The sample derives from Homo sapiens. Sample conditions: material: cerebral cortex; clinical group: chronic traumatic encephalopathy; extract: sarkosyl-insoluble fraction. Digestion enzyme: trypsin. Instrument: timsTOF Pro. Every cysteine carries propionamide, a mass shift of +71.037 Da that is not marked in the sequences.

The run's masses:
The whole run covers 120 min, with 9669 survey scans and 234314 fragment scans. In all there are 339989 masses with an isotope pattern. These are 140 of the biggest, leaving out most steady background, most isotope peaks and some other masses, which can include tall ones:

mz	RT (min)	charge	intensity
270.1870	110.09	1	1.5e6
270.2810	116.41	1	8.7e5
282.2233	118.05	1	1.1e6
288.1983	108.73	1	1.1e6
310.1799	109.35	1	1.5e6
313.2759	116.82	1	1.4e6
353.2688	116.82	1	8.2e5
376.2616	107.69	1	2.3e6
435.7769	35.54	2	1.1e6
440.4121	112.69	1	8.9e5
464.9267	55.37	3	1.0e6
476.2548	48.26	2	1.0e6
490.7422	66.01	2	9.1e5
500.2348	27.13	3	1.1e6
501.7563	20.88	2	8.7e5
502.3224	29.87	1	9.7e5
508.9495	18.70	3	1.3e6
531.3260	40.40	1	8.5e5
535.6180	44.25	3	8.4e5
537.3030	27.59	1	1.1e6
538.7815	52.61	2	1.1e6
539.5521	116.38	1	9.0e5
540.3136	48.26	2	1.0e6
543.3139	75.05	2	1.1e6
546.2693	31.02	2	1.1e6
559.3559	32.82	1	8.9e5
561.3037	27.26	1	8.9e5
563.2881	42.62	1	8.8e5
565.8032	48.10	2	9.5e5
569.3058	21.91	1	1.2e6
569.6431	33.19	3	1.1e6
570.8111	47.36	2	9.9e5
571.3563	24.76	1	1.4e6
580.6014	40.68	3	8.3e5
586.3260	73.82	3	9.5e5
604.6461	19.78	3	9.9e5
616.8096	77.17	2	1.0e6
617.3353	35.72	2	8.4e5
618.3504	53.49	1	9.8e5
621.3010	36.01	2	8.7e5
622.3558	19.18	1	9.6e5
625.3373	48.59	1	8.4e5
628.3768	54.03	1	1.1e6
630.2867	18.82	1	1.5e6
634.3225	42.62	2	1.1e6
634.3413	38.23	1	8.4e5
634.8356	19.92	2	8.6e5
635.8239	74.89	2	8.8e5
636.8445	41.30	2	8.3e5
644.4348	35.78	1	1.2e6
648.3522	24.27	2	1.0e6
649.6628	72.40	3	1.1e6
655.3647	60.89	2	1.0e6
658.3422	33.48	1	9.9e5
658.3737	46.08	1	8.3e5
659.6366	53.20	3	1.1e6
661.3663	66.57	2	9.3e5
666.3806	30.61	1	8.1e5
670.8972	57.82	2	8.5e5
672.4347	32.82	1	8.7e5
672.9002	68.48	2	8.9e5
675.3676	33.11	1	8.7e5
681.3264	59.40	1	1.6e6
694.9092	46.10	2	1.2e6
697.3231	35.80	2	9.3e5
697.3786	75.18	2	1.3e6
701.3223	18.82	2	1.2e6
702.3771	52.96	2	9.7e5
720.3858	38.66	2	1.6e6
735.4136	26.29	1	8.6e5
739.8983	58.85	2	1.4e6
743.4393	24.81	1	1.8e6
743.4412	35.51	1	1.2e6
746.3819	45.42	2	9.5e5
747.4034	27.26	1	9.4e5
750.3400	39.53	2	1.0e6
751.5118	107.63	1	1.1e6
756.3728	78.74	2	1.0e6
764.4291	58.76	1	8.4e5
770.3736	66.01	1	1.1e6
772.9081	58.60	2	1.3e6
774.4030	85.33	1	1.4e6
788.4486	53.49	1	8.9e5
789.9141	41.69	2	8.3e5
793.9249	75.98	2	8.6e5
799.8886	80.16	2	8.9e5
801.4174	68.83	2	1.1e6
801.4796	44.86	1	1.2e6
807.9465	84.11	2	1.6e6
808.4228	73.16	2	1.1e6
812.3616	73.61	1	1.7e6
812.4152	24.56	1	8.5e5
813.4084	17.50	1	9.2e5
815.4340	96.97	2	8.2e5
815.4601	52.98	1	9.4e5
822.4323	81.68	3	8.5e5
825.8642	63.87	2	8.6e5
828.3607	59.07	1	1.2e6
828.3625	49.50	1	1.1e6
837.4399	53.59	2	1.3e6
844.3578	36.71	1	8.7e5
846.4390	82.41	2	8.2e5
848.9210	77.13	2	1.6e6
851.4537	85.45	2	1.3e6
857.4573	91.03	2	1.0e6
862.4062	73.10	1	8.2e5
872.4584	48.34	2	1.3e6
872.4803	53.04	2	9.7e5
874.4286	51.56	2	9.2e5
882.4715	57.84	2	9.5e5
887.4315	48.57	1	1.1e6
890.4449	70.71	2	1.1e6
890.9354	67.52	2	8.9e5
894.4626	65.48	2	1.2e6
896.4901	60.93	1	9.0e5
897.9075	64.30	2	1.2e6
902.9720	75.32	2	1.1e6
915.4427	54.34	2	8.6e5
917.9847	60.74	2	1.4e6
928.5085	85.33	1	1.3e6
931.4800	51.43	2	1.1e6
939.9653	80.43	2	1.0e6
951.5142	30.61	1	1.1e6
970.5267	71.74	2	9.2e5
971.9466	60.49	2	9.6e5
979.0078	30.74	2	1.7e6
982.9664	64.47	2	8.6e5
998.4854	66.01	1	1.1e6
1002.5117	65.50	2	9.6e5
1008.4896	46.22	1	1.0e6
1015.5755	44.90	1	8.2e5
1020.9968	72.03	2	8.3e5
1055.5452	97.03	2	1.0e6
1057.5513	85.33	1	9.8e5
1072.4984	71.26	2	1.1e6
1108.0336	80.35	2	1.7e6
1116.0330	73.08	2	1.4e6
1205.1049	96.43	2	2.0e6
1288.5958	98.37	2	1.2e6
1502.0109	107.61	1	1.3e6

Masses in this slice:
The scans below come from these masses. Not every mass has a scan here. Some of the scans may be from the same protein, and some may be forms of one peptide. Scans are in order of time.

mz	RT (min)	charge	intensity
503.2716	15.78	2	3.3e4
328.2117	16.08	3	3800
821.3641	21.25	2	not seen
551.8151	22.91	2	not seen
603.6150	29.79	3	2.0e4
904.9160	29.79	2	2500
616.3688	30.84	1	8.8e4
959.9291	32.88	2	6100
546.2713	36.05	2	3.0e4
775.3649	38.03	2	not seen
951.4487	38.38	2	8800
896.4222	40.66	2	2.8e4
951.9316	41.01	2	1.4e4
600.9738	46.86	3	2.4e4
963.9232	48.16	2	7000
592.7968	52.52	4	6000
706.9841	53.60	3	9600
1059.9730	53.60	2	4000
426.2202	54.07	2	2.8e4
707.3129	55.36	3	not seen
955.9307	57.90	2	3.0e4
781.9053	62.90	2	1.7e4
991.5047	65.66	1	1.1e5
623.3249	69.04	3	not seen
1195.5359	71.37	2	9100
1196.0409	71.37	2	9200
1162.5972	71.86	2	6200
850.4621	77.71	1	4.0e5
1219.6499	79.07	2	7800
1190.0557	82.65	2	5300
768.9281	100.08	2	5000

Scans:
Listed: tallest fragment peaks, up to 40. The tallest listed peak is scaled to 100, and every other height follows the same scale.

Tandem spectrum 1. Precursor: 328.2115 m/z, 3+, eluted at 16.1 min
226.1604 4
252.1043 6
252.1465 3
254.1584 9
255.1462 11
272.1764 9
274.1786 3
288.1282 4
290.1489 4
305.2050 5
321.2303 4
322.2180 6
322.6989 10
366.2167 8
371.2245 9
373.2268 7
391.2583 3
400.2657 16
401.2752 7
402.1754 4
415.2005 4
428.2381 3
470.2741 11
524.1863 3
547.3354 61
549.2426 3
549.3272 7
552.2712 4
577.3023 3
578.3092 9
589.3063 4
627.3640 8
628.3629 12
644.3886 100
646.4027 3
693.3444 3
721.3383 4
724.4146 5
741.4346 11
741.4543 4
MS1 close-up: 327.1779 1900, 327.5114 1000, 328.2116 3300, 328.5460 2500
Annotated peaks: 272.1764 is y2 +PR, 400.2657 is y3 +K, 547.3354 is y4 +F, 644.3886 is y5 +P, 322.6989 is y5++, 741.4346 is y6 +P, 371.2245 is y6++, 255.1462 is y2-NH3, 627.3640 is y5-NH3, 724.4146 is y6-NH3, 321.2303 is b3-H2O, 322.2180 is b3-NH3, 373.2268 is int PFK, 470.2741 is int KPPF
Sequence: IKPPFKPR
Match confidence: confident, 99%
Source protein: Protein kinase C epsilon type (PRKCE, Q02156)

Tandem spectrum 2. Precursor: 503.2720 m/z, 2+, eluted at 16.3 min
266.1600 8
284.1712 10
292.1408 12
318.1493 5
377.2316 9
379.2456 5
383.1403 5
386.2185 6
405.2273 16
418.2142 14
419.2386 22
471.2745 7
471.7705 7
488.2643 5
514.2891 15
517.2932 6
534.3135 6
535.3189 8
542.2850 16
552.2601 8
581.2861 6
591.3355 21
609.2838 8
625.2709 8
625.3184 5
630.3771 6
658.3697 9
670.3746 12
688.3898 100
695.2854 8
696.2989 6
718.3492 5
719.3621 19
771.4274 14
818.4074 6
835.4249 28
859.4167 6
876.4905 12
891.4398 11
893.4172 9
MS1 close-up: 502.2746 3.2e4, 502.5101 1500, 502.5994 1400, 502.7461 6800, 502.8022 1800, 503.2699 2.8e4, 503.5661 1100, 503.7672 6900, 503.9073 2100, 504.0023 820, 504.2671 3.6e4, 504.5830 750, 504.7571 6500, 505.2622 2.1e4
Annotated peaks: 284.1712 is y2 +HK, 534.3135 is y4 +HI, 591.3355 is y5 +G, 688.3898 is y6 +P, 835.4249 is y7 +M[+15.9949], 418.2142 is y7++, 318.1493 is b3 +GIM[+15.9949], 609.2838 is b6 +PGH, 859.4167 is b8 +IH, 266.1600 is y2-H2O, 379.2456 is y3-H2O, 517.2932 is y4-NH3, 771.4274 is y7-CH4SO, 818.4074 is y7-NH3, 386.2185 is y7-CH4SO++, 658.3697 is b7-CH4SO, 581.2861 is a6, 292.1408 is int PGH, 405.2273 is int PGHI, 542.2850 is int PGHIH
Sequence: GIM[+15.9949]PGHIHK
Match confidence: confident, 99%
Source protein: Succinate--CoA ligase [ADP/GDP-forming] subunit alpha, mitochondrial (SUCLG1, P53597)

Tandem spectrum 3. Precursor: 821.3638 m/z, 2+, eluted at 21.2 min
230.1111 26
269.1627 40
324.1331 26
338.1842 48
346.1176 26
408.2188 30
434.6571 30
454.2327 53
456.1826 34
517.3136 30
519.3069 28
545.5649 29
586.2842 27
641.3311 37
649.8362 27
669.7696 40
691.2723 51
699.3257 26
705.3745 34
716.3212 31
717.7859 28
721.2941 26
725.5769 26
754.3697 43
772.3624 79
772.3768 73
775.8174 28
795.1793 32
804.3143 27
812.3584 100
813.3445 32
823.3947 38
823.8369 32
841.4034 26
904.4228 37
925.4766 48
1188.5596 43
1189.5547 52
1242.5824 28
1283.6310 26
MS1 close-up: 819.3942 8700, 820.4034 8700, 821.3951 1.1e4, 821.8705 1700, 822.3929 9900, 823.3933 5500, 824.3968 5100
Annotated peaks: 1188.5596 is y10, 1242.5824 is y11-NH3, 641.3311 is b7-H3PO4, 721.2941 is b7-H2O, 699.3257 is b13-H3PO4++, 772.3768 is parent-H3PO4++, 812.3584 is parent-H2O++, 1189.5547 is y10 isotope
Sequence: S[+79.9663]KSAPTSPCDQEIK
Match confidence: tentative, 40%
Runners-up: SKS[+79.9663]APTSPCDQEIK - doubtful, 15%
Source protein: Protein kinase C epsilon type (PRKCE, Q02156), if the peptide is right

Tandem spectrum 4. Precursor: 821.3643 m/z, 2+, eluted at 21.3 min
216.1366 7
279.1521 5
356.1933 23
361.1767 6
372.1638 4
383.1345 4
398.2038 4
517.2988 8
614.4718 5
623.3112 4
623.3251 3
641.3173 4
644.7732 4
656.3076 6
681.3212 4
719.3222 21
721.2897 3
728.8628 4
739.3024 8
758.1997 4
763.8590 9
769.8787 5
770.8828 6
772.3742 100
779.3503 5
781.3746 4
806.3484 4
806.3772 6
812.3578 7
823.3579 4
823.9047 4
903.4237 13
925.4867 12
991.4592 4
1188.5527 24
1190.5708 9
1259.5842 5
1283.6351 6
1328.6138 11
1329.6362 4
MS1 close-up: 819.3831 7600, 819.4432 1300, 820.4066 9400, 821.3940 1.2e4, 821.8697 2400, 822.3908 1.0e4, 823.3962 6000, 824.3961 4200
Annotated peaks: 517.2988 is y4, 806.3772 is y6 +CD, 903.4237 is y7 +P, 1188.5527 is y10 +PTS, 1259.5842 is y11 +A, 216.1366 is b2 +SK, 383.1345 is b3 +S[+79.9663], 739.3024 is b7, 1328.6138 is y12-H3PO4, 728.8628 is y13-H3PO4++, 356.1933 is b4-H3PO4, 641.3173 is b7-H3PO4, 721.2897 is b7-H2O, 772.3742 is parent-H3PO4++, 812.3578 is parent-H2O++
Sequence: SKS[+79.9663]APTSPCDQEIK
Match confidence: confident, 98%
Source protein: Protein kinase C epsilon type (PRKCE, Q02156)

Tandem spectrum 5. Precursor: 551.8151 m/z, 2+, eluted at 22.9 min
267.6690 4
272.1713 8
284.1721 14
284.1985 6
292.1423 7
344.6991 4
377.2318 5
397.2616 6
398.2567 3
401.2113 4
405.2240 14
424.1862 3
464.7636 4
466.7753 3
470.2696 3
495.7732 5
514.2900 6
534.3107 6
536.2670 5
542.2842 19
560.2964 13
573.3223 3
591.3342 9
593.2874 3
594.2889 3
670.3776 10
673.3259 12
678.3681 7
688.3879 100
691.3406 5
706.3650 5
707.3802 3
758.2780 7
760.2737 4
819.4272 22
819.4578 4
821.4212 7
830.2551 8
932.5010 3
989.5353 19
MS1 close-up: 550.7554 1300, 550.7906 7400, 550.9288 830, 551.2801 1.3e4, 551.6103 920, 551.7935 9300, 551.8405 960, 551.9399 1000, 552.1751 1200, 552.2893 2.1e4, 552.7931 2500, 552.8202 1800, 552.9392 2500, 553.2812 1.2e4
Relative to scan 2, the neutral mass is about 97.09 Da heavier. Shared peaks include scan 2's y2, y4, y5 and y6. Moved by the same mass: scan 2's b6 to 706.3650 (b7 here), y7 to 932.5010 (y8 here).
Annotated peaks: 284.1721 is y2 +HK, 397.2616 is y3 +I, 534.3107 is y4 +H, 591.3342 is y5 +G, 688.3879 is y6 +P, 344.6991 is y6++, 819.4272 is y7 +M, 932.5010 is y8 +I, 989.5353 is y9 +G, 284.1985 is b3 +IGI, 706.3650 is b7, 819.4578 is b8 +I, 292.1423 is int PGH, 405.2240 is int PGHI, 542.2842 is int PGHIH
Sequence: IGIMPGHIHK
Match confidence: confident, 99%
Source protein: Succinate--CoA ligase [ADP/GDP-forming] subunit alpha, mitochondrial (SUCLG1, P53597)

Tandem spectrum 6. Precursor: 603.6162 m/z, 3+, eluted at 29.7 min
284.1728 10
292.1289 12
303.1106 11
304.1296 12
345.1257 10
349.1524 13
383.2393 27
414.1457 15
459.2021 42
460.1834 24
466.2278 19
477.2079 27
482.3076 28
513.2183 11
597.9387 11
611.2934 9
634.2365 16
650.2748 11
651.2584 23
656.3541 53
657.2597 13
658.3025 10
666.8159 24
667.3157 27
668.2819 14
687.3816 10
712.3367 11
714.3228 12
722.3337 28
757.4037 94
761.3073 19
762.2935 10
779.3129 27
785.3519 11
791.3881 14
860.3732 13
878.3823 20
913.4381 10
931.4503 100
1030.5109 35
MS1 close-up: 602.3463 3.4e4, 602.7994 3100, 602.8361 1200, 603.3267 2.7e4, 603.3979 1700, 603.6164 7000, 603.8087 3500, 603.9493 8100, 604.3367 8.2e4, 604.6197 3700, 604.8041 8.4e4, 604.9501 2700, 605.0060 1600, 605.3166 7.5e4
Annotated peaks: 284.1728 is y2 +HK, 383.2393 is y3 +V, 482.3076 is y4 +V, 656.3541 is y5 +C, 757.4037 is y6 +T, 931.4503 is y7 +C, 466.2278 is y7++, 1030.5109 is y8 +V, 666.8159 is y10++ +CQ, 349.1524 is b3 +QGY, 477.2079 is b4 +Q, 651.2584 is b5 +C, 779.3129 is b6 +Q, 878.3823 is b7 +V, 913.4381 is y7-H2O, 658.3025 is y10-NH3++, 722.3337 is y11-NH3++, 459.2021 is b4-H2O, 460.1834 is b4-NH3, 634.2365 is b5-NH3, 761.3073 is b6-H2O, 762.2935 is b6-NH3, 860.3732 is b7-H2O, 597.9387 is parent-NH3+++, 292.1289 is int YQ, 303.1106 is int QC, 667.3157 is y10++ isotope
Sequence: QGYQCQVCTCVVHK
Match confidence: confident, 99%
Source protein: Protein kinase C epsilon type (PRKCE, Q02156) (or a close relative)

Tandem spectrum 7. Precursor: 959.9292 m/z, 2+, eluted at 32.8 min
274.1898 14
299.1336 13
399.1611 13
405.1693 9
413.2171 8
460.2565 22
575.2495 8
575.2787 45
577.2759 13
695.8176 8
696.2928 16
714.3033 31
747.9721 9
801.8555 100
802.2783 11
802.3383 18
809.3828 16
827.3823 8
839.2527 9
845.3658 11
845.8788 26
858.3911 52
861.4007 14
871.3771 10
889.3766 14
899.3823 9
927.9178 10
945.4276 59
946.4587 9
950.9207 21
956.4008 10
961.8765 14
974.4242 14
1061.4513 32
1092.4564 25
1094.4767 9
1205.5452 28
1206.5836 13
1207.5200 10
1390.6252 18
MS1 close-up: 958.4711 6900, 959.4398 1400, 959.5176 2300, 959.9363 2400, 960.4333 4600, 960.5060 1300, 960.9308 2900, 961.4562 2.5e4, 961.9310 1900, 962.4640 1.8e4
Annotated peaks: 274.1898 is y2 +VR, 460.2565 is y4 +GE, 575.2787 is y5 +N[+0.9840], 858.3911 is y8 +PGE, 945.4276 is y9 +S, 1092.4564 is y10 +M[+15.9949], 1205.5452 is y11 +L, 1390.6252 is y13 +GQ, 695.8176 is y13++, 801.8555 is y15++ +PD, 845.3658 is y16++ +S, 714.3033 is b8, 827.3823 is b9 +L, 974.4242 is b10 +M[+15.9949], 1061.4513 is b11 +S, 299.1336 is b4-H2O, 696.2928 is b8-H2O, 809.3828 is b9-H2O, 956.4008 is b10-H2O, 950.9207 is parent-H2O++
Sequence: AASSPDGQLM[+15.9949]SPGEN[+0.9840]GEVR
Match confidence: confident, 98%
Source protein: Protein kinase C epsilon type (PRKCE, Q02156)

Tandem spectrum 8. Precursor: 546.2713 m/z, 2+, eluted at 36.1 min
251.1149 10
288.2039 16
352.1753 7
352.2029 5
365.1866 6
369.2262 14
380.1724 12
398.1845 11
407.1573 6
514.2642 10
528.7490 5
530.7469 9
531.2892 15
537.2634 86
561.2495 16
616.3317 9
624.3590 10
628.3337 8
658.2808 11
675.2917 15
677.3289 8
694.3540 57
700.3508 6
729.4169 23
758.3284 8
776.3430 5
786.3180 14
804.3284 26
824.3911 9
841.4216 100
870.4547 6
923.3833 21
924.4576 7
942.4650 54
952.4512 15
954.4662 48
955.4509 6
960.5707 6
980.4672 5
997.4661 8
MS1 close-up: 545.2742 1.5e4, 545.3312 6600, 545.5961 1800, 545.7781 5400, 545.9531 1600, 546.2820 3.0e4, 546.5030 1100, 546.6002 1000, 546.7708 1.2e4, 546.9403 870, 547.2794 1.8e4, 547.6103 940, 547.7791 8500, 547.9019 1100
Annotated peaks: 288.2039 is y2 +LR, 531.2892 is y4 +NE, 561.2495 is b5, 675.2917 is b6 +N, 804.3284 is b7 +E, 514.2642 is y4-NH3, 658.2808 is b6-NH3, 786.3180 is b7-H2O, 776.3430 is a7, 537.2634 is parent-H2O++
Sequence: ESSKENELR
Match confidence: fairly confident, 85%
Source protein: Cyclin-dependent kinase-like 3 (CDKL3, Q8IVW4)

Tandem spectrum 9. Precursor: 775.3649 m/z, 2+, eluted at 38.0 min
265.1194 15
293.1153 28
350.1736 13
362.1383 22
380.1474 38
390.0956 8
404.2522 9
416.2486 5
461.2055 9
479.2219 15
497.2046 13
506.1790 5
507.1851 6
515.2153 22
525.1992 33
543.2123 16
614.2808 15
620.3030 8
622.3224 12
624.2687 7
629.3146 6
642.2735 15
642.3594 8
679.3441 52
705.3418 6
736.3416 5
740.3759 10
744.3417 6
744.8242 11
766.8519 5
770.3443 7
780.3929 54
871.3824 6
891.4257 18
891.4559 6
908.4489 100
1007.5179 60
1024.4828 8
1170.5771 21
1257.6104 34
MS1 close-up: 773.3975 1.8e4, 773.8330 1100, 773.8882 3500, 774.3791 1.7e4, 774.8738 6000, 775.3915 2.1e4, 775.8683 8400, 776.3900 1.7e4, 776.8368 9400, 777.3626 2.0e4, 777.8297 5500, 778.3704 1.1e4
Annotated peaks: 622.3224 is y5, 679.3441 is y6 +G, 780.3929 is y7 +T, 908.4489 is y8 +Q, 1007.5179 is y9 +V, 1170.5771 is y10 +Y, 1257.6104 is y11 +S, 629.3146 is y11++, 293.1153 is b2 +YE, 380.1474 is b3 +S, 543.2123 is b4 +Y, 642.2735 is b5 +V, 770.3443 is b6 +Q, 871.3824 is b7 +T, 891.4257 is y8-NH3, 620.3030 is y11-H2O++, 362.1383 is b3-H2O, 525.1992 is b4-H2O, 624.2687 is b5-H2O, 265.1194 is a2, 515.2153 is a4, 614.2808 is a5, 766.8519 is parent-NH3++, 350.1736 is int SYV
Sequence: YESYVQTGCTSLK
Match confidence: confident, 99%
Source protein: Katanin p80 WD40 repeat-containing subunit B1 (KATNB1, Q9BVA0)

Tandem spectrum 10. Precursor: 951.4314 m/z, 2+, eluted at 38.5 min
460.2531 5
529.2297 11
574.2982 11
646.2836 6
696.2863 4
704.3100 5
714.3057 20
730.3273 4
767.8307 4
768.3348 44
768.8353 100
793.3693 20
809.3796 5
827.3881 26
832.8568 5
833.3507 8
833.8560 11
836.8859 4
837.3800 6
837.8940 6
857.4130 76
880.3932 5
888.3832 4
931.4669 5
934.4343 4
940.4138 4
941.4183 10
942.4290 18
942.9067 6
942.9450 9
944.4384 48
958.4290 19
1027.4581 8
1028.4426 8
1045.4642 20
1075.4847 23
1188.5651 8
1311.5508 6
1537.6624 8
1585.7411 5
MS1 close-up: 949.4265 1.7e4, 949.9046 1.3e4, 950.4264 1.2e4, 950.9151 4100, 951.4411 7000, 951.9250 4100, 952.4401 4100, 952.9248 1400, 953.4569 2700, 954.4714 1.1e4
Compared with scan 7, this peptide measures about 17.00 Da lighter. Shared peaks include that scan's b8, b9 and y4. Moved by the same mass, divided by the ion's charge: scan 7's y10 to 1075.4847, y11 to 1188.5651, y15++ to 793.3693, y16++ to 836.8859.
Annotated peaks: 460.2531 is y4, 574.2982 is y5 +N, 857.4130 is y8 +PGE, 944.4384 is y9 +S, 1075.4847 is y10 +M, 1188.5651 is y11 +L, 1585.7411 is y15, 793.3693 is y15++, 836.8859 is y16++ +S, 880.3932 is y17++ +S, 529.2297 is b6, 714.3057 is b8 +GQ, 827.3881 is b9 +L, 958.4290 is b10 +M, 1045.4642 is b11 +S, 696.2863 is b8-H2O, 809.3796 is b9-H2O, 940.4138 is b10-H2O, 941.4183 is b10-NH3, 1027.4581 is b11-H2O, 1028.4426 is b11-NH3, 1311.5508 is b14-NH3, 942.4290 is parent-H2O++, 837.3800 is y16++ isotope
Sequence: AASSPDGQLMSPGENGEVR
Match confidence: confident, 99%
Source protein: Protein kinase C epsilon type (PRKCE, Q02156)

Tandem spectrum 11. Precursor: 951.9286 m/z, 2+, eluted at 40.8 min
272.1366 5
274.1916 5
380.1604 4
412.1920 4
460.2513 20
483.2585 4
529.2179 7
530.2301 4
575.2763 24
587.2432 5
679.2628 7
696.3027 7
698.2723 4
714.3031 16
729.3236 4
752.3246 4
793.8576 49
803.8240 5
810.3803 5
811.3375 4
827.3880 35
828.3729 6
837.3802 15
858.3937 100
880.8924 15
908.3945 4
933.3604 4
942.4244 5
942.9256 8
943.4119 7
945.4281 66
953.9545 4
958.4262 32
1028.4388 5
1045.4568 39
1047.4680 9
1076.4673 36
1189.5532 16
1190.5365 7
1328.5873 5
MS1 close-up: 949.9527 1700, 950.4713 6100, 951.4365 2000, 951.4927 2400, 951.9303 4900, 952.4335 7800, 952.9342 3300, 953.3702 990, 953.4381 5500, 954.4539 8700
Compared with scan 10, this peptide measures about 0.99 Da heavier. The peaks in common include scan 10's b6, b8, b9, b10, b11 and y4. Shifted by that mass, divided by the ion's charge: that scan's y8 to 858.3937, y9 to 945.4281, y10 to 1076.4673, y11 to 1189.5532, y15++ to 793.8576.
Annotated peaks: 274.1916 is y2 +VR, 460.2513 is y4 +GE, 575.2763 is y5 +N[+0.9840], 858.3937 is y8 +PGE, 945.4281 is y9 +S, 1076.4673 is y10 +M, 1189.5532 is y11 +L, 793.8576 is y15++, 837.3802 is y16++ +S, 880.8924 is y17++ +S, 529.2179 is b6, 714.3031 is b8 +GQ, 827.3880 is b9 +L, 958.4262 is b10 +M, 1045.4568 is b11 +S, 1328.5873 is b14 +PGE, 530.2301 is y10-NH3++, 828.3729 is y16-H2O++, 696.3027 is b8-H2O, 1028.4388 is b11-NH3, 942.9256 is parent-H2O++, 943.4119 is parent-NH3++
Sequence: AASSPDGQLMSPGEN[+0.9840]GEVR
Match confidence: confident, 99%
Source protein: Protein kinase C epsilon type (PRKCE, Q02156)

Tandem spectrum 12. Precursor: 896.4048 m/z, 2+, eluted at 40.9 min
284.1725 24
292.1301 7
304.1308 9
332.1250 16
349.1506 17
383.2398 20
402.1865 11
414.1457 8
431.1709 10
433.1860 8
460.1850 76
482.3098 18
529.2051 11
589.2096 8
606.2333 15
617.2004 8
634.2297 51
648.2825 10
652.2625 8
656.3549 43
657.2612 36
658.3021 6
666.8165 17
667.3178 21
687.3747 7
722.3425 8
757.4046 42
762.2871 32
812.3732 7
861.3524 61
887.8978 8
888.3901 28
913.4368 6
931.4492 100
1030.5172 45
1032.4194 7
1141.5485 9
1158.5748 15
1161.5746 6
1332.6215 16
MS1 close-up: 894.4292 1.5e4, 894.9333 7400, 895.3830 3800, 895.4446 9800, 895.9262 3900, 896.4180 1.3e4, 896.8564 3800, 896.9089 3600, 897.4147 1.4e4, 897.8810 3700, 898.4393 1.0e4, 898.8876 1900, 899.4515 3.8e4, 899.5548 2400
Compared with scan 6, the neutral mass is about 17.03 Da lighter. Shared peaks include scan 6's y2, y3, y4, y5, y6, y7, y8 and y10++. Shifted by that mass: that scan's b3 to 332.1250, b4 to 460.1850, b5 to 634.2297, b6 to 762.2871, b7 to 861.3524.
Annotated peaks: 284.1725 is y2 +HK, 383.2398 is y3 +V, 482.3098 is y4 +V, 656.3549 is y5 +C, 757.4046 is y6 +T, 931.4492 is y7 +C, 1030.5172 is y8 +V, 1158.5748 is y9 +Q, 1332.6215 is y10 +C, 666.8165 is y10++, 812.3732 is y12++ +YQ, 332.1250 is b3 +[-17.0265]-QGY, 460.1850 is b4 +Q, 634.2297 is b5 +C, 762.2871 is b6 +Q, 861.3524 is b7 +V, 913.4368 is y7-H2O, 1141.5485 is y9-NH3, 658.3021 is y10-NH3++, 617.2004 is b5-NH3, 304.1308 is a3, 606.2333 is a5, 887.8978 is parent-NH3++, 292.1301 is int YQ, 349.1506 is int GYQ, 431.1709 is int QCQ, 667.3178 is y10++ isotope
Sequence: [-17.0265]-QGYQCQVCTCVVHK
Match confidence: confident, 99%
Source protein: Protein kinase C epsilon type (PRKCE, Q02156) (or a close relative)

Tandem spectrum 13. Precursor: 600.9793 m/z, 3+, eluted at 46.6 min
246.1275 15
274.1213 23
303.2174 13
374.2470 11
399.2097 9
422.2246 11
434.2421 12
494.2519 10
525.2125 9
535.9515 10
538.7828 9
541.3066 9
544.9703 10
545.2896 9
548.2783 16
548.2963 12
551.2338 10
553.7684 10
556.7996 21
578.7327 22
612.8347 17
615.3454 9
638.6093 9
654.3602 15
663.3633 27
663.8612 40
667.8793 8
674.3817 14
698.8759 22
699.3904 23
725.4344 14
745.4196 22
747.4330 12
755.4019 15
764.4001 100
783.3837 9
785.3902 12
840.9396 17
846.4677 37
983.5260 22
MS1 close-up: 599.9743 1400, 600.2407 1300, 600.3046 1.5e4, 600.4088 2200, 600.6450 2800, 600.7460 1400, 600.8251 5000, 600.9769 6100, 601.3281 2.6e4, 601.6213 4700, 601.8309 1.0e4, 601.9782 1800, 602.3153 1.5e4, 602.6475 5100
Annotated peaks: 303.2174 is y2 +KR, 674.3817 is y5 +EEI, 745.4196 is y6 +A, 846.4677 is y7 +T, 983.5260 is y8 +H, 612.8347 is y10++ +LQ, 663.3633 is y11++ +T, 698.8759 is y12++ +A, 764.4001 is y13++ +M, 274.1213 is b2 +CV, 654.3602 is y11-H2O++, 755.4019 is y13-H2O++, 246.1275 is a2, 663.8612 is y11++ isotope
Sequence: CVMATLQHTAEEIKR
Match confidence: confident, 99%
Source protein: Exocyst complex component 2 (EXOC2, Q96KP1)

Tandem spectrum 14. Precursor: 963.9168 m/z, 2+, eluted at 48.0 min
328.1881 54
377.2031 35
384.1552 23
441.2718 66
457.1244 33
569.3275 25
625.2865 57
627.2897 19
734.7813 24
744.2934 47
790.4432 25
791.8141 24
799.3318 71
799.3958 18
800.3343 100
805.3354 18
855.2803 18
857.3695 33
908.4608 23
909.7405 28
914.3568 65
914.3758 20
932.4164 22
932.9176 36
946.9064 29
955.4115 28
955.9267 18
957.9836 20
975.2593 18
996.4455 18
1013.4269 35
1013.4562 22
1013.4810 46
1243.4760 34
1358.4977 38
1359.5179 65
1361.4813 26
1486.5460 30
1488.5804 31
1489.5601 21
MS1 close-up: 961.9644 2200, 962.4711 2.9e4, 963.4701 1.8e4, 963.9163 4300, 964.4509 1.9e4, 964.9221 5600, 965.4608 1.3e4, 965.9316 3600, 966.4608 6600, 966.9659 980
Annotated peaks: 377.2031 is y3 +TEK, 625.2865 is y5 +TM[+15.9949], 799.3318 is y6 +C, 914.3568 is y7 +D, 1013.4269 is y8 +V, 1243.4760 is y10 +DD, 1358.4977 is y11 +D, 1486.5460 is y12 +Q, 800.3343 is y13++ +L, 328.1881 is b3 +DVI, 441.2718 is b4 +L, 569.3275 is b5 +Q, 799.3958 is b7 +DD, 1013.4810 is b9 +DV, 734.7813 is y12-H2O++, 791.8141 is y13-NH3++, 996.4455 is b9-NH3, 955.4115 is parent-NH3++
Sequence: DVILQDDDVDCTM[+15.9949]TEK
Match confidence: confident, 99%
Source protein: Protein kinase C epsilon type (PRKCE, Q02156)

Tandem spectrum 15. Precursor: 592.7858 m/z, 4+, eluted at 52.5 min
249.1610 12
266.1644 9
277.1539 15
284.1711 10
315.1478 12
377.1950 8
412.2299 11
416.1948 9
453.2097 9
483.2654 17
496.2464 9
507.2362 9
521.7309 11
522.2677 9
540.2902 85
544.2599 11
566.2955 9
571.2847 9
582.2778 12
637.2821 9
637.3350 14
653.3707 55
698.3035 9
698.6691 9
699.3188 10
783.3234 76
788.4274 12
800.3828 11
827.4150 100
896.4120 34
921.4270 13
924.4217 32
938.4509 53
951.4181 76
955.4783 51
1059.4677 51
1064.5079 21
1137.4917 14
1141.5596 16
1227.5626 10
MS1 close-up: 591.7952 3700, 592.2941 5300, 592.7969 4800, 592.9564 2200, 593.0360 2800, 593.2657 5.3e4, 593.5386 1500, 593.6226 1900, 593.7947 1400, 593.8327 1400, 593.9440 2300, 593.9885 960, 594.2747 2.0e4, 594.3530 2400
Annotated peaks: 284.1711 is y2 +HK, 412.2299 is y3 +Q, 483.2654 is y4 +A, 540.2902 is y5 +G, 653.3707 is y6 +I, 827.4150 is y7 +C, 955.4783 is y8 +Q, 1141.5596 is y9 +W, 571.2847 is y9++, 277.1539 is b2 +YL, 800.3828 is b7, 1059.4677 is b10 +SGD, 1227.5626 is b12 +PA, 938.4509 is y8-NH3, 249.1610 is a2, 416.1948 is int QCI, 453.2097 is int SDLH
Sequence: YLSDLHASGDPAWQCIGAQHK
Match confidence: confident, 99%
Source protein: Exocyst complex component 2 (EXOC2, Q96KP1)

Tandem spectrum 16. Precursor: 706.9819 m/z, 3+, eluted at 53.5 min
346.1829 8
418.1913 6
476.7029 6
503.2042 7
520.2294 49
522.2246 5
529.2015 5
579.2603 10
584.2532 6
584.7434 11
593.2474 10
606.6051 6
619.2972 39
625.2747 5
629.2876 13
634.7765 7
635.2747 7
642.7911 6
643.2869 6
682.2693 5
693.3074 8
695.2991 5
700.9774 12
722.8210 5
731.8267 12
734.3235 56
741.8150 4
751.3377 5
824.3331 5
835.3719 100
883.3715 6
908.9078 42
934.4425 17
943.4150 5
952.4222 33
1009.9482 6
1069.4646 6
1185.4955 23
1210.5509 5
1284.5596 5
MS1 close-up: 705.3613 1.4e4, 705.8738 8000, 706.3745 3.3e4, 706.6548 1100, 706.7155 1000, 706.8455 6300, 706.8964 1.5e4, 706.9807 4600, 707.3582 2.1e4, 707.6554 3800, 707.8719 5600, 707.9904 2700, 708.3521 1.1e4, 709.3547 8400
Annotated peaks: 346.1829 is y3 +NGR, 520.2294 is y4 +C, 619.2972 is y5 +V, 734.3235 is y6 +D, 835.3719 is y7 +T, 418.1913 is y7++, 934.4425 is y8 +V, 1210.5509 is y10 +EF, 731.8267 is y12++ +HD, 908.9078 is y15++ +PAW, 952.4222 is y16++ +S, 1185.4955 is b10, 593.2474 is b10++, 1284.5596 is b11 +V, 642.7911 is b11++, 693.3074 is b12++ +T, 503.2042 is y4-NH3, 722.8210 is y12-H2O++, 943.4150 is y16-H2O++, 584.7434 is b10-NH3++, 741.8150 is b13-H2O++, 700.9774 is parent-H2O+++, 529.2015 is int HDEF, 643.2869 is b11++ isotope
Sequence: TNSPAWHDEFVTDVCNGR
Match confidence: confident, 99%
Source protein: Protein kinase C epsilon type (PRKCE, Q02156)

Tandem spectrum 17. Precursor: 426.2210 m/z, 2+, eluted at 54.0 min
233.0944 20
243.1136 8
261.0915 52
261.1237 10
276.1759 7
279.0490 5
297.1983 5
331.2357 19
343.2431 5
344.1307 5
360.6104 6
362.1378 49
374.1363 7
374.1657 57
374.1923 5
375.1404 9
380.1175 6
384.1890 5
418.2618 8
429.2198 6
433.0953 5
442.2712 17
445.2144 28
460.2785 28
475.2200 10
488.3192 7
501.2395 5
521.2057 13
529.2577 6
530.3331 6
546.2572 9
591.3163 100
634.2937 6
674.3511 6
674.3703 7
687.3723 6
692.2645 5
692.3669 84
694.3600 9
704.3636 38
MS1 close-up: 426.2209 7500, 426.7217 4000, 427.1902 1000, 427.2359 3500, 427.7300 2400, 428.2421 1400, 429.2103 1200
Annotated peaks: 331.2357 is y3 +LKA, 460.2785 is y4 +E, 704.3636 is y6 +M[+15.9949]P, 521.2057 is b4, 634.2937 is b5 +L, 442.2712 is y4-H2O
Sequence: FM[+15.9949]PELKA
Match confidence: tentative, 55%
Runners-up: FMP[+15.9949]ELKA - tentative, 40%
Source protein: Cyclin-dependent kinase-like 3 (CDKL3, Q8IVW4)

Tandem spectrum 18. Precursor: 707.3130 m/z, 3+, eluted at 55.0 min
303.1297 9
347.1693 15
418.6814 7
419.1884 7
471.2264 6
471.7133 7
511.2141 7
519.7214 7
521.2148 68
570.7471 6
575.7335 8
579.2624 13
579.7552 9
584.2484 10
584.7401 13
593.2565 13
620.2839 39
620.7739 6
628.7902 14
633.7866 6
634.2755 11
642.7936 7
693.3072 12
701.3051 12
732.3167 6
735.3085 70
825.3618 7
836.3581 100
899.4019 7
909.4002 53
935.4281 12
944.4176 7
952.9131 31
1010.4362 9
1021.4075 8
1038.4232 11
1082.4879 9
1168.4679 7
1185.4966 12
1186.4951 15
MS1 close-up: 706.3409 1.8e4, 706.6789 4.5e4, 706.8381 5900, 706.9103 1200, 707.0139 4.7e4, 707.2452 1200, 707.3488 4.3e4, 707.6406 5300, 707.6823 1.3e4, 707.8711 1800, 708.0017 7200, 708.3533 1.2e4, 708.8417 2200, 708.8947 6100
Against scan 16, the neutral mass is about 0.99 Da heavier. The peaks in common include scan 16's b10, b10++, b11++ and b12++. Shifted by that mass: scan 16's y3 to 347.1693, y4 to 521.2148, y5 to 620.2839, y6 to 735.3085, y7 to 836.3581.
Annotated peaks: 347.1693 is y3 +N[+0.9840]GR, 521.2148 is y4 +C, 620.2839 is y5 +V, 735.3085 is y6 +D, 836.3581 is y7 +T, 418.6814 is y7++, 935.4281 is y8 +V, 1082.4879 is y9 +F, 732.3167 is y12++ +HDE, 825.3618 is y13++ +W, 952.9131 is y16++ +SPA, 303.1297 is b3 +TNS, 471.2264 is b5 +PA, 909.4002 is b8 +WHD, 1038.4232 is b9 +E, 519.7214 is b9++, 1185.4966 is b10 +F, 593.2565 is b10++, 642.7936 is b11++ +V, 693.3072 is b12++ +T, 944.4176 is y16-NH3++, 1021.4075 is b9-NH3, 511.2141 is b9-NH3++, 1168.4679 is b10-NH3, 584.2484 is b10-H2O++, 584.7401 is b10-NH3++, 633.7866 is b11-H2O++, 634.2755 is b11-NH3++, 1010.4362 is a9, 701.3051 is parent-H2O+++, 1186.4951 is b10 isotope
Sequence: TNSPAWHDEFVTDVCN[+0.9840]GR
Match confidence: fairly confident, 90%
Source protein: Protein kinase C epsilon type (PRKCE, Q02156)

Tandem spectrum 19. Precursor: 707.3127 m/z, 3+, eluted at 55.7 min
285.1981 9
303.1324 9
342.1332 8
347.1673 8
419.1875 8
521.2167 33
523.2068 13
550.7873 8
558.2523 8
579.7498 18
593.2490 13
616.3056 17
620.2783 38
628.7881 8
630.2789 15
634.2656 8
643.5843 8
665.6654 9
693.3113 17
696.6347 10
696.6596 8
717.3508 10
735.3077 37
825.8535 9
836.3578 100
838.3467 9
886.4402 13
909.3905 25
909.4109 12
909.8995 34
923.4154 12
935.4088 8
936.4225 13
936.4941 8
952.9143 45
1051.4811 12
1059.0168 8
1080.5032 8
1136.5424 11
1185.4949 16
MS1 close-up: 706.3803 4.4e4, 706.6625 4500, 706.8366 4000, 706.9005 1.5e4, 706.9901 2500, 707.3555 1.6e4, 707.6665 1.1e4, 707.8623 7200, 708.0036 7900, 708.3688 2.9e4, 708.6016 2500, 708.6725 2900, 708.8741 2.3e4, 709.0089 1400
Same precursor as scan 18. The peaks in common include scan 18's b12++, y3, y4, y5, y6, y7, y8 and y16++.
Annotated peaks: 347.1673 is y3 +N[+0.9840]GR, 521.2167 is y4 +C, 620.2783 is y5 +V, 735.3077 is y6 +D, 836.3578 is y7 +T, 935.4088 is y8 +V, 952.9143 is y16++, 303.1324 is b3 +TNS, 909.3905 is b8, 1185.4949 is b10 +EF, 593.2490 is b10++, 693.3113 is b12++ +VT, 634.2656 is b11-NH3++
Sequence: TNSPAWHDEFVTDVCN[+0.9840]GR
Match confidence: fairly confident, 95%
Source protein: Protein kinase C epsilon type (PRKCE, Q02156)

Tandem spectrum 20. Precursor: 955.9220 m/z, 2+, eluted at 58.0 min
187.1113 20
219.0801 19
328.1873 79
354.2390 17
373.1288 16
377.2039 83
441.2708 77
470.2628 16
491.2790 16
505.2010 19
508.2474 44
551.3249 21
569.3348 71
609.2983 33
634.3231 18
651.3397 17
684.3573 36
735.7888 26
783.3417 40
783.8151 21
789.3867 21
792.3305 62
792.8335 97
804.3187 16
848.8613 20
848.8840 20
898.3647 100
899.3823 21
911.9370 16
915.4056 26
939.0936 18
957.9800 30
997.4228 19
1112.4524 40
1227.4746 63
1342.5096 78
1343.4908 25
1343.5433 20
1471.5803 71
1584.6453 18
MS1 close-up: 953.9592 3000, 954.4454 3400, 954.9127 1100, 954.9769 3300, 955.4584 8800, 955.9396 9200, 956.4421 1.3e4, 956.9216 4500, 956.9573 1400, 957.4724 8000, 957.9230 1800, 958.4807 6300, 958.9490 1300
Compared with scan 14, the neutral mass is about 15.99 Da lighter. Recurring here: that scan's b3, b4, b5 and y3. Moved by the same mass: scan 14's y5 to 609.2983, y6 to 783.3417, y7 to 898.3647, y8 to 997.4228, y10 to 1227.4746.
Annotated peaks: 377.2039 is y3 +TEK, 508.2474 is y4 +M, 609.2983 is y5 +T, 783.3417 is y6 +C, 898.3647 is y7 +D, 997.4228 is y8 +V, 1112.4524 is y9 +D, 1227.4746 is y10 +D, 1342.5096 is y11 +D, 735.7888 is y12++ +Q, 792.3305 is y13++ +L, 848.8840 is y14++ +I, 328.1873 is b3 +DVI, 441.2708 is b4 +L, 569.3348 is b5 +Q, 684.3573 is b6 +D, 783.8151 is y13-NH3++, 551.3249 is b5-H2O, 187.1113 is a2, 470.2628 is int ILQD, 792.8335 is y13++ isotope
Sequence: DVILQDDDVDCTMTEK
Match confidence: confident, 99%
Source protein: Protein kinase C epsilon type (PRKCE, Q02156)

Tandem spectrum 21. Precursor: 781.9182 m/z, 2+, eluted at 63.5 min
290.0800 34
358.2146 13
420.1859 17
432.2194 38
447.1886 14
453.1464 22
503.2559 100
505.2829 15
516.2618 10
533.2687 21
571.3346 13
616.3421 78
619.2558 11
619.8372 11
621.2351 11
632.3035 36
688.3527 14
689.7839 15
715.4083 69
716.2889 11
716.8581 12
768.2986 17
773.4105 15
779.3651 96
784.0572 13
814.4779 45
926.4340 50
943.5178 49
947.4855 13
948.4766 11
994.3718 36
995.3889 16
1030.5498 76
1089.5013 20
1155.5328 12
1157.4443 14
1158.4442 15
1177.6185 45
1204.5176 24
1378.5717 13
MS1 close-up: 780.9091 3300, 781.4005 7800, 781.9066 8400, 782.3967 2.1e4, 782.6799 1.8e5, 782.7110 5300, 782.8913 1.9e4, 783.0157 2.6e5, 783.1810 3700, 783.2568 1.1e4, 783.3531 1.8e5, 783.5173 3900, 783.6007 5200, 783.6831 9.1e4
Annotated peaks: 432.2194 is y3 +QER, 503.2559 is y4 +A, 616.3421 is y5 +L, 715.4083 is y6 +V, 814.4779 is y7 +V, 943.5178 is y8 +E, 1030.5498 is y9 +S, 1177.6185 is y10 +F, 533.2687 is b6, 947.4855 is b10, 716.8581 is y14-NH3++
Sequence: LGSGAFSEVVLAQER
Match confidence: confident, 99%
Source protein: Calcium/calmodulin-dependent protein kinase type 1B (PNCK, Q6P2M8)

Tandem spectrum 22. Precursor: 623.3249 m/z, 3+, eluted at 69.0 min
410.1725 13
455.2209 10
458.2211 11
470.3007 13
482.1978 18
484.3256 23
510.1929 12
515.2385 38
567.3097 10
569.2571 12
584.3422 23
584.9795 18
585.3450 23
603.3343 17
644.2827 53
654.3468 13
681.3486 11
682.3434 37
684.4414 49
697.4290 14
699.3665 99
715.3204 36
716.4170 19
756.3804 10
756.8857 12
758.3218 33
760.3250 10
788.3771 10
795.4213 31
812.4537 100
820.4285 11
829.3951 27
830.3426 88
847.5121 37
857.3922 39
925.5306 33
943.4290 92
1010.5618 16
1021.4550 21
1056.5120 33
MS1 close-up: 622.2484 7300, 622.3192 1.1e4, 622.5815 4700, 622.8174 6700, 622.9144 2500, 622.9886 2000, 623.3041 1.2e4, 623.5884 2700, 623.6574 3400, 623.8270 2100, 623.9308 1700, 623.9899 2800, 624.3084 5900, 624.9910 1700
Annotated peaks: 458.2211 is y3 +HCK, 515.2385 is y4 +G, 644.2827 is y5 +E, 715.3204 is y6 +A, 830.3426 is y7 +D, 943.4290 is y8 +L, 1056.5120 is y9 +L, 756.3804 is y13++, 820.4285 is y14++ +K, 584.9795 is y15+++ +L, 470.3007 is b4, 699.3665 is b6 +DN, 812.4537 is b7 +I, 925.5306 is b8 +L, 567.3097 is b5-H2O, 681.3486 is b6-H2O, 682.3434 is b6-NH3, 795.4213 is b7-NH3, 756.8857 is y13++ isotope
Sequence: DLKLDNILLDAEGHCK
Match confidence: confident, 99%
Source protein: Protein kinase C epsilon type (PRKCE, Q02156)

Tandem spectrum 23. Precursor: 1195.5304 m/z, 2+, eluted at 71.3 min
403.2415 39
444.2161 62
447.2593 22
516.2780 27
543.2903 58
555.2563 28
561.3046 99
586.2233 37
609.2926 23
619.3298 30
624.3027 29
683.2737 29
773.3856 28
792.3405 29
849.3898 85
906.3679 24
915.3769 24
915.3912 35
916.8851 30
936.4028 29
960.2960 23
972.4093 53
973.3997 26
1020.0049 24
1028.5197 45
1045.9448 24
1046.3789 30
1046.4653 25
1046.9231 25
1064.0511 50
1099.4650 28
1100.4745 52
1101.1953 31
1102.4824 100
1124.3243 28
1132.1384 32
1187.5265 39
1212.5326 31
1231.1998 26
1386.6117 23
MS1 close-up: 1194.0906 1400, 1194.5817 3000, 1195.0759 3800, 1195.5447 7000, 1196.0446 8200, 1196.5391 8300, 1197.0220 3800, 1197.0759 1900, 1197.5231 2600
Annotated peaks: 849.3898 is y7, 1386.6117 is y11, 915.3912 is y15++, 972.4093 is y16++ +N, 1045.9448 is y17++ +F, 1102.4824 is y18++ +L, 447.2593 is b4, 561.3046 is b5 +N, 773.3856 is b7 +PD, 906.3679 is y15-H2O++, 543.2903 is b5-H2O
Sequence: SVLFNPDGCCLYSGCQDSLR
Match confidence: fairly confident, 90%
Source protein: Katanin p80 WD40 repeat-containing subunit B1 (KATNB1, Q9BVA0)

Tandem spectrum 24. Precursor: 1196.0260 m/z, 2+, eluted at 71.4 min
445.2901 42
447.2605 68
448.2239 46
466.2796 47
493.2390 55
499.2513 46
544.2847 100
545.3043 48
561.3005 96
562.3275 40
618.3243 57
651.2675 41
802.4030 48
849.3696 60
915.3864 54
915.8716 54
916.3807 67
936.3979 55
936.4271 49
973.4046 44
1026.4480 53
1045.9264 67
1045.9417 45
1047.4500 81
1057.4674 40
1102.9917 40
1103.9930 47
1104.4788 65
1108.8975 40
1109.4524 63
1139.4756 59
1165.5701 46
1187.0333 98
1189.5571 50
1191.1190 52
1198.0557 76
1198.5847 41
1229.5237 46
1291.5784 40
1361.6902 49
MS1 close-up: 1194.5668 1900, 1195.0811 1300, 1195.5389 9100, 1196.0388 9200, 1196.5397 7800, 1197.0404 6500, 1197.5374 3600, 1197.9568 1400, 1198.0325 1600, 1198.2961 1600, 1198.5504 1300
Annotated peaks: 618.3243 is y5, 936.4271 is y8 +SGC, 915.3864 is y15++, 1045.9417 is y17++ +FN, 447.2605 is b4, 561.3005 is b5 +N, 1291.5784 is b11, 544.2847 is b5-NH3, 1187.0333 is parent-NH3++
Sequence: SVLFNPDGCCLYSGCQDSLR with an M+1 precursor
Match confidence: tentative, 40%
Source protein: Katanin p80 WD40 repeat-containing subunit B1 (KATNB1, Q9BVA0), if the peptide is right

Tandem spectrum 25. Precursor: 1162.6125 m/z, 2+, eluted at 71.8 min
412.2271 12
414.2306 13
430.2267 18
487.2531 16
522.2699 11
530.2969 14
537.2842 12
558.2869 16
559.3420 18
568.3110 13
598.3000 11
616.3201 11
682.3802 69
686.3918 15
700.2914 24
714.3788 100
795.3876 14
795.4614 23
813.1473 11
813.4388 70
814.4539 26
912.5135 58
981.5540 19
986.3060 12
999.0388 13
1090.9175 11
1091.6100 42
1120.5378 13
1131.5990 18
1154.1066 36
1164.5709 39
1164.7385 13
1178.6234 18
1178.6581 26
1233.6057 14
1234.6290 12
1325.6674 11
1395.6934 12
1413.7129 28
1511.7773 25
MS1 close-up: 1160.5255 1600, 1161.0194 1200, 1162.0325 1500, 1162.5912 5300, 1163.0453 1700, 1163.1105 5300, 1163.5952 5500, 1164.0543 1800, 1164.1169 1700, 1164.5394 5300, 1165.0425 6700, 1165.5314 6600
Annotated peaks: 682.3802 is y6, 795.4614 is y7 +L, 1091.6100 is y10 +PAQ, 1178.6581 is y11 +S, 1325.6674 is y12 +M[+15.9949], 1511.7773 is y14 +VS, 487.2531 is b5, 558.2869 is b6 +A, 714.3788 is b8 +GV, 813.4388 is b9 +V, 912.5135 is b10 +V, 1233.6057 is b13 +SM[+15.9949]S, 1395.6934 is y13-NH3, 981.5540 is b11-H2O, 530.2969 is a6, 1154.1066 is parent-NH3++, 568.3110 is int PAQLGT
Sequence: SALQSAGVVVSM[+15.9949]SPAQLGTTIYK
Match confidence: fairly confident, 90%
Source protein: Succinate--CoA ligase [ADP/GDP-forming] subunit alpha, mitochondrial (SUCLG1, P53597)

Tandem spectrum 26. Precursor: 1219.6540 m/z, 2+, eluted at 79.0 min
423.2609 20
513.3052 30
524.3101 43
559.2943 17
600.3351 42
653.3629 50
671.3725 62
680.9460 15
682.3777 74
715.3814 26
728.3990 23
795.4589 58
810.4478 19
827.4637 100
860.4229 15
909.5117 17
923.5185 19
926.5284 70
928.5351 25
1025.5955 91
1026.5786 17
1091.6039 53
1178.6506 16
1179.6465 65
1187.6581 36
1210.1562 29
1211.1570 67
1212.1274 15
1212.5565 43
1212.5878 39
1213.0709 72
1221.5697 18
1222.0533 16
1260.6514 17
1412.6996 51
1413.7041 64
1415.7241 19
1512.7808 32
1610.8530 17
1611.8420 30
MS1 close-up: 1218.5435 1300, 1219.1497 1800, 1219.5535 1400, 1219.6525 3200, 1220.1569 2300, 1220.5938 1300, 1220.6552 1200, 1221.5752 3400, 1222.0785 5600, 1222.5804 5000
Annotated peaks: 423.2609 is y3 +IYK, 524.3101 is y4 +T, 682.3777 is y6 +GT, 795.4589 is y7 +L, 923.5185 is y8 +Q, 1091.6039 is y10 +PA, 1178.6506 is y11 +S, 1412.6996 is y13 +SM[+15.9949], 1610.8530 is y15 +VV, 513.3052 is b5, 600.3351 is b6 +S, 671.3725 is b7 +A, 728.3990 is b8 +G, 827.4637 is b9 +V, 926.5284 is b10 +V, 1025.5955 is b11 +V, 653.3629 is b7-H2O, 810.4478 is b9-NH3, 909.5117 is b10-NH3, 1210.1562 is parent-H2O++, 1179.6465 is y11 isotope, 1413.7041 is y13 isotope
Sequence: ISALQSAGVVVSM[+15.9949]SPAQLGTTIYK with an M+1 precursor
Match confidence: tentative, 60%
Source protein: Succinate--CoA ligase [ADP/GDP-forming] subunit alpha, mitochondrial (SUCLG1, P53597), if the peptide is right

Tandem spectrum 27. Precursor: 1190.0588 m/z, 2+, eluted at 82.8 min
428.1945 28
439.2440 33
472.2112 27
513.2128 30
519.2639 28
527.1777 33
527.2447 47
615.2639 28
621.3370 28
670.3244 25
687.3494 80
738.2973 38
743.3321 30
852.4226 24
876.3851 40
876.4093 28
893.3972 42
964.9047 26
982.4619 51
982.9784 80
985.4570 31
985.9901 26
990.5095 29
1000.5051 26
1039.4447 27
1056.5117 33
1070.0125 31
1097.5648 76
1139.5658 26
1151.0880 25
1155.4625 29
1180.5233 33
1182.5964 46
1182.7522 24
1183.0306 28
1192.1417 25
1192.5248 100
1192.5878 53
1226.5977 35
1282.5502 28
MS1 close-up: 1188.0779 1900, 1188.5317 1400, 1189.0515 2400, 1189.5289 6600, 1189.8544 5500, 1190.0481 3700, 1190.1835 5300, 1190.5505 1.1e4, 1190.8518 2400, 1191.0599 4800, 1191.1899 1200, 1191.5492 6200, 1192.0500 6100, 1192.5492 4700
Annotated peaks: 687.3494 is y6, 1000.5051 is y9 +ELA, 1097.5648 is y10 +P, 1226.5977 is y11 +E, 893.3972 is b8, 1282.5502 is b11 +PYE, 670.3244 is y6-NH3, 527.2447 is b5-H2O, 615.2639 is b6-NH3
Sequence: QESTVSFNPYEPELAPWAADK
Match confidence: fairly confident, 90%
Source protein: Tyrosine-protein kinase SYK (SYK, P43405)

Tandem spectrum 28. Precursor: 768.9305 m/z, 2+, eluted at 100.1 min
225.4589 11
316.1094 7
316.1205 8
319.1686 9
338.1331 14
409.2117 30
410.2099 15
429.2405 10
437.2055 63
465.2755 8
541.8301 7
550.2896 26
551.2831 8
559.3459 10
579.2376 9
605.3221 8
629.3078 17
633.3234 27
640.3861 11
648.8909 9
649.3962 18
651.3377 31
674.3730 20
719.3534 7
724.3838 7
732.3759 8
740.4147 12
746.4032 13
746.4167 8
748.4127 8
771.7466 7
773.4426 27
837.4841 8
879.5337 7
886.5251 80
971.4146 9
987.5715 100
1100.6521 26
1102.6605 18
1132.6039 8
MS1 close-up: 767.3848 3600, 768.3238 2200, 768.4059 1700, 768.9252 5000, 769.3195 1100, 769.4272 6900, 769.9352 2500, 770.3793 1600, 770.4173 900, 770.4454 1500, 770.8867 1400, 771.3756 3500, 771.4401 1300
Annotated peaks: 559.3459 is y5, 674.3730 is y6 +D, 773.4426 is y7 +V, 886.5251 is y8 +L, 987.5715 is y9 +T, 1100.6521 is y10 +L, 648.8909 is y12++ +PV, 338.1331 is b3 +[-18.0106]-EEP, 437.2055 is b4 +V, 550.2896 is b5 +L, 651.3377 is b6 +T, 541.8301 is y10-H2O++, 640.3861 is y12-NH3++, 633.3234 is b6-H2O, 746.4032 is b7-H2O, 409.2117 is a4
Sequence: [-18.0106]-EEPVLTLVDEAIVK
Match confidence: leaning, 75%
Source protein: Protein kinase C epsilon type (PRKCE, Q02156), if the peptide is right

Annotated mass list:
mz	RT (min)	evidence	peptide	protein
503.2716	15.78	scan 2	GIM[+15.9949]PGHIHK	SUCLG1
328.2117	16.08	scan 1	IKPPFKPR	PRKCE
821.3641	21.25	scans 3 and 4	SKS[+79.9663]APTSPCDQEIK	PRKCE
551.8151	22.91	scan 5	IGIMPGHIHK	SUCLG1
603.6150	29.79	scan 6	QGYQCQVCTCVVHK	PRKCE (or a close relative)
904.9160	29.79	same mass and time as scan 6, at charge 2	QGYQCQVCTCVVHK	PRKCE (or a close relative)
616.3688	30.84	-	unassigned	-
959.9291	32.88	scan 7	AASSPDGQLM[+15.9949]SPGEN[+0.9840]GEVR	PRKCE
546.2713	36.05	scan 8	ESSKENELR	CDKL3
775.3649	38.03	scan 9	YESYVQTGCTSLK	KATNB1
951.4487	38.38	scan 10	AASSPDGQLMSPGENGEVR	PRKCE
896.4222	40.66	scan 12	[-17.0265]-QGYQCQVCTCVVHK	PRKCE (or a close relative)
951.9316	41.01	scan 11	AASSPDGQLMSPGEN[+0.9840]GEVR	PRKCE
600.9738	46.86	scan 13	CVMATLQHTAEEIKR	EXOC2
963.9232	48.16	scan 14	DVILQDDDVDCTM[+15.9949]TEK	PRKCE
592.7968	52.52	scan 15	YLSDLHASGDPAWQCIGAQHK	EXOC2
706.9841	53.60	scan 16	TNSPAWHDEFVTDVCNGR	PRKCE
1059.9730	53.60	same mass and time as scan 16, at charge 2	TNSPAWHDEFVTDVCNGR	PRKCE
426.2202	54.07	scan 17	FM[+15.9949]PELKA (site uncertain)	CDKL3
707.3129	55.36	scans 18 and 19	TNSPAWHDEFVTDVCN[+0.9840]GR	PRKCE
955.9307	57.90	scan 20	DVILQDDDVDCTMTEK	PRKCE
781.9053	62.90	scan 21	LGSGAFSEVVLAQER	PNCK
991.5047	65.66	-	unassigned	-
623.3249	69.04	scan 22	DLKLDNILLDAEGHCK	PRKCE
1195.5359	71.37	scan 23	SVLFNPDGCCLYSGCQDSLR	KATNB1
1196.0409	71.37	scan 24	SVLFNPDGCCLYSGCQDSLR with an M+1 precursor (only a guess)	KATNB1, if the peptide is right
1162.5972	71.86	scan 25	SALQSAGVVVSM[+15.9949]SPAQLGTTIYK	SUCLG1
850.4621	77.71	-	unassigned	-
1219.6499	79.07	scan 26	ISALQSAGVVVSM[+15.9949]SPAQLGTTIYK with an M+1 precursor (uncertain)	SUCLG1, if the peptide is right
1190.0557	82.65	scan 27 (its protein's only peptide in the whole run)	QESTVSFNPYEPELAPWAADK	SYK (rests on one peptide)
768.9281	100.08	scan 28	[-18.0106]-EEPVLTLVDEAIVK (uncertain)	PRKCE, if the peptide is right

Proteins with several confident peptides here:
- Scans 1, 4, 6, 7, 10, 11, 12, 14, 16, 18, 19, 20 and 22: 7 peptides of Protein kinase C epsilon type (PRKCE, Q02156). These scans cover residues 60-77, 197-210, 344-357, 378-396, 442-457, 532-547 and 681-688 of its 737 residues. 1 of the peptides could also come from a close relative. Scans 3 and 28 may belong here too.
- Scans 2, 5 and 25: 3 peptides of Succinate--CoA ligase [ADP/GDP-forming] subunit alpha, mitochondrial (SUCLG1, P53597). These scans cover residues 183-192 and 316-338 of its 346 residues. Scan 26 may belong here too.
- Scans 8 and 17: 2 peptides of Cyclin-dependent kinase-like 3 (CDKL3, Q8IVW4). These scans cover residues 295-301 and 317-325 of its 592 residues.
- Scans 9 and 23: 2 peptides of Katanin p80 WD40 repeat-containing subunit B1 (KATNB1, Q9BVA0). These scans cover residues 236-255 and 571-583 of its 655 residues. Scan 24 may belong here too.
- Scans 13 and 15: 2 peptides of Exocyst complex component 2 (EXOC2, Q96KP1). These scans cover residues 359-379 and 586-600 of its 924 residues.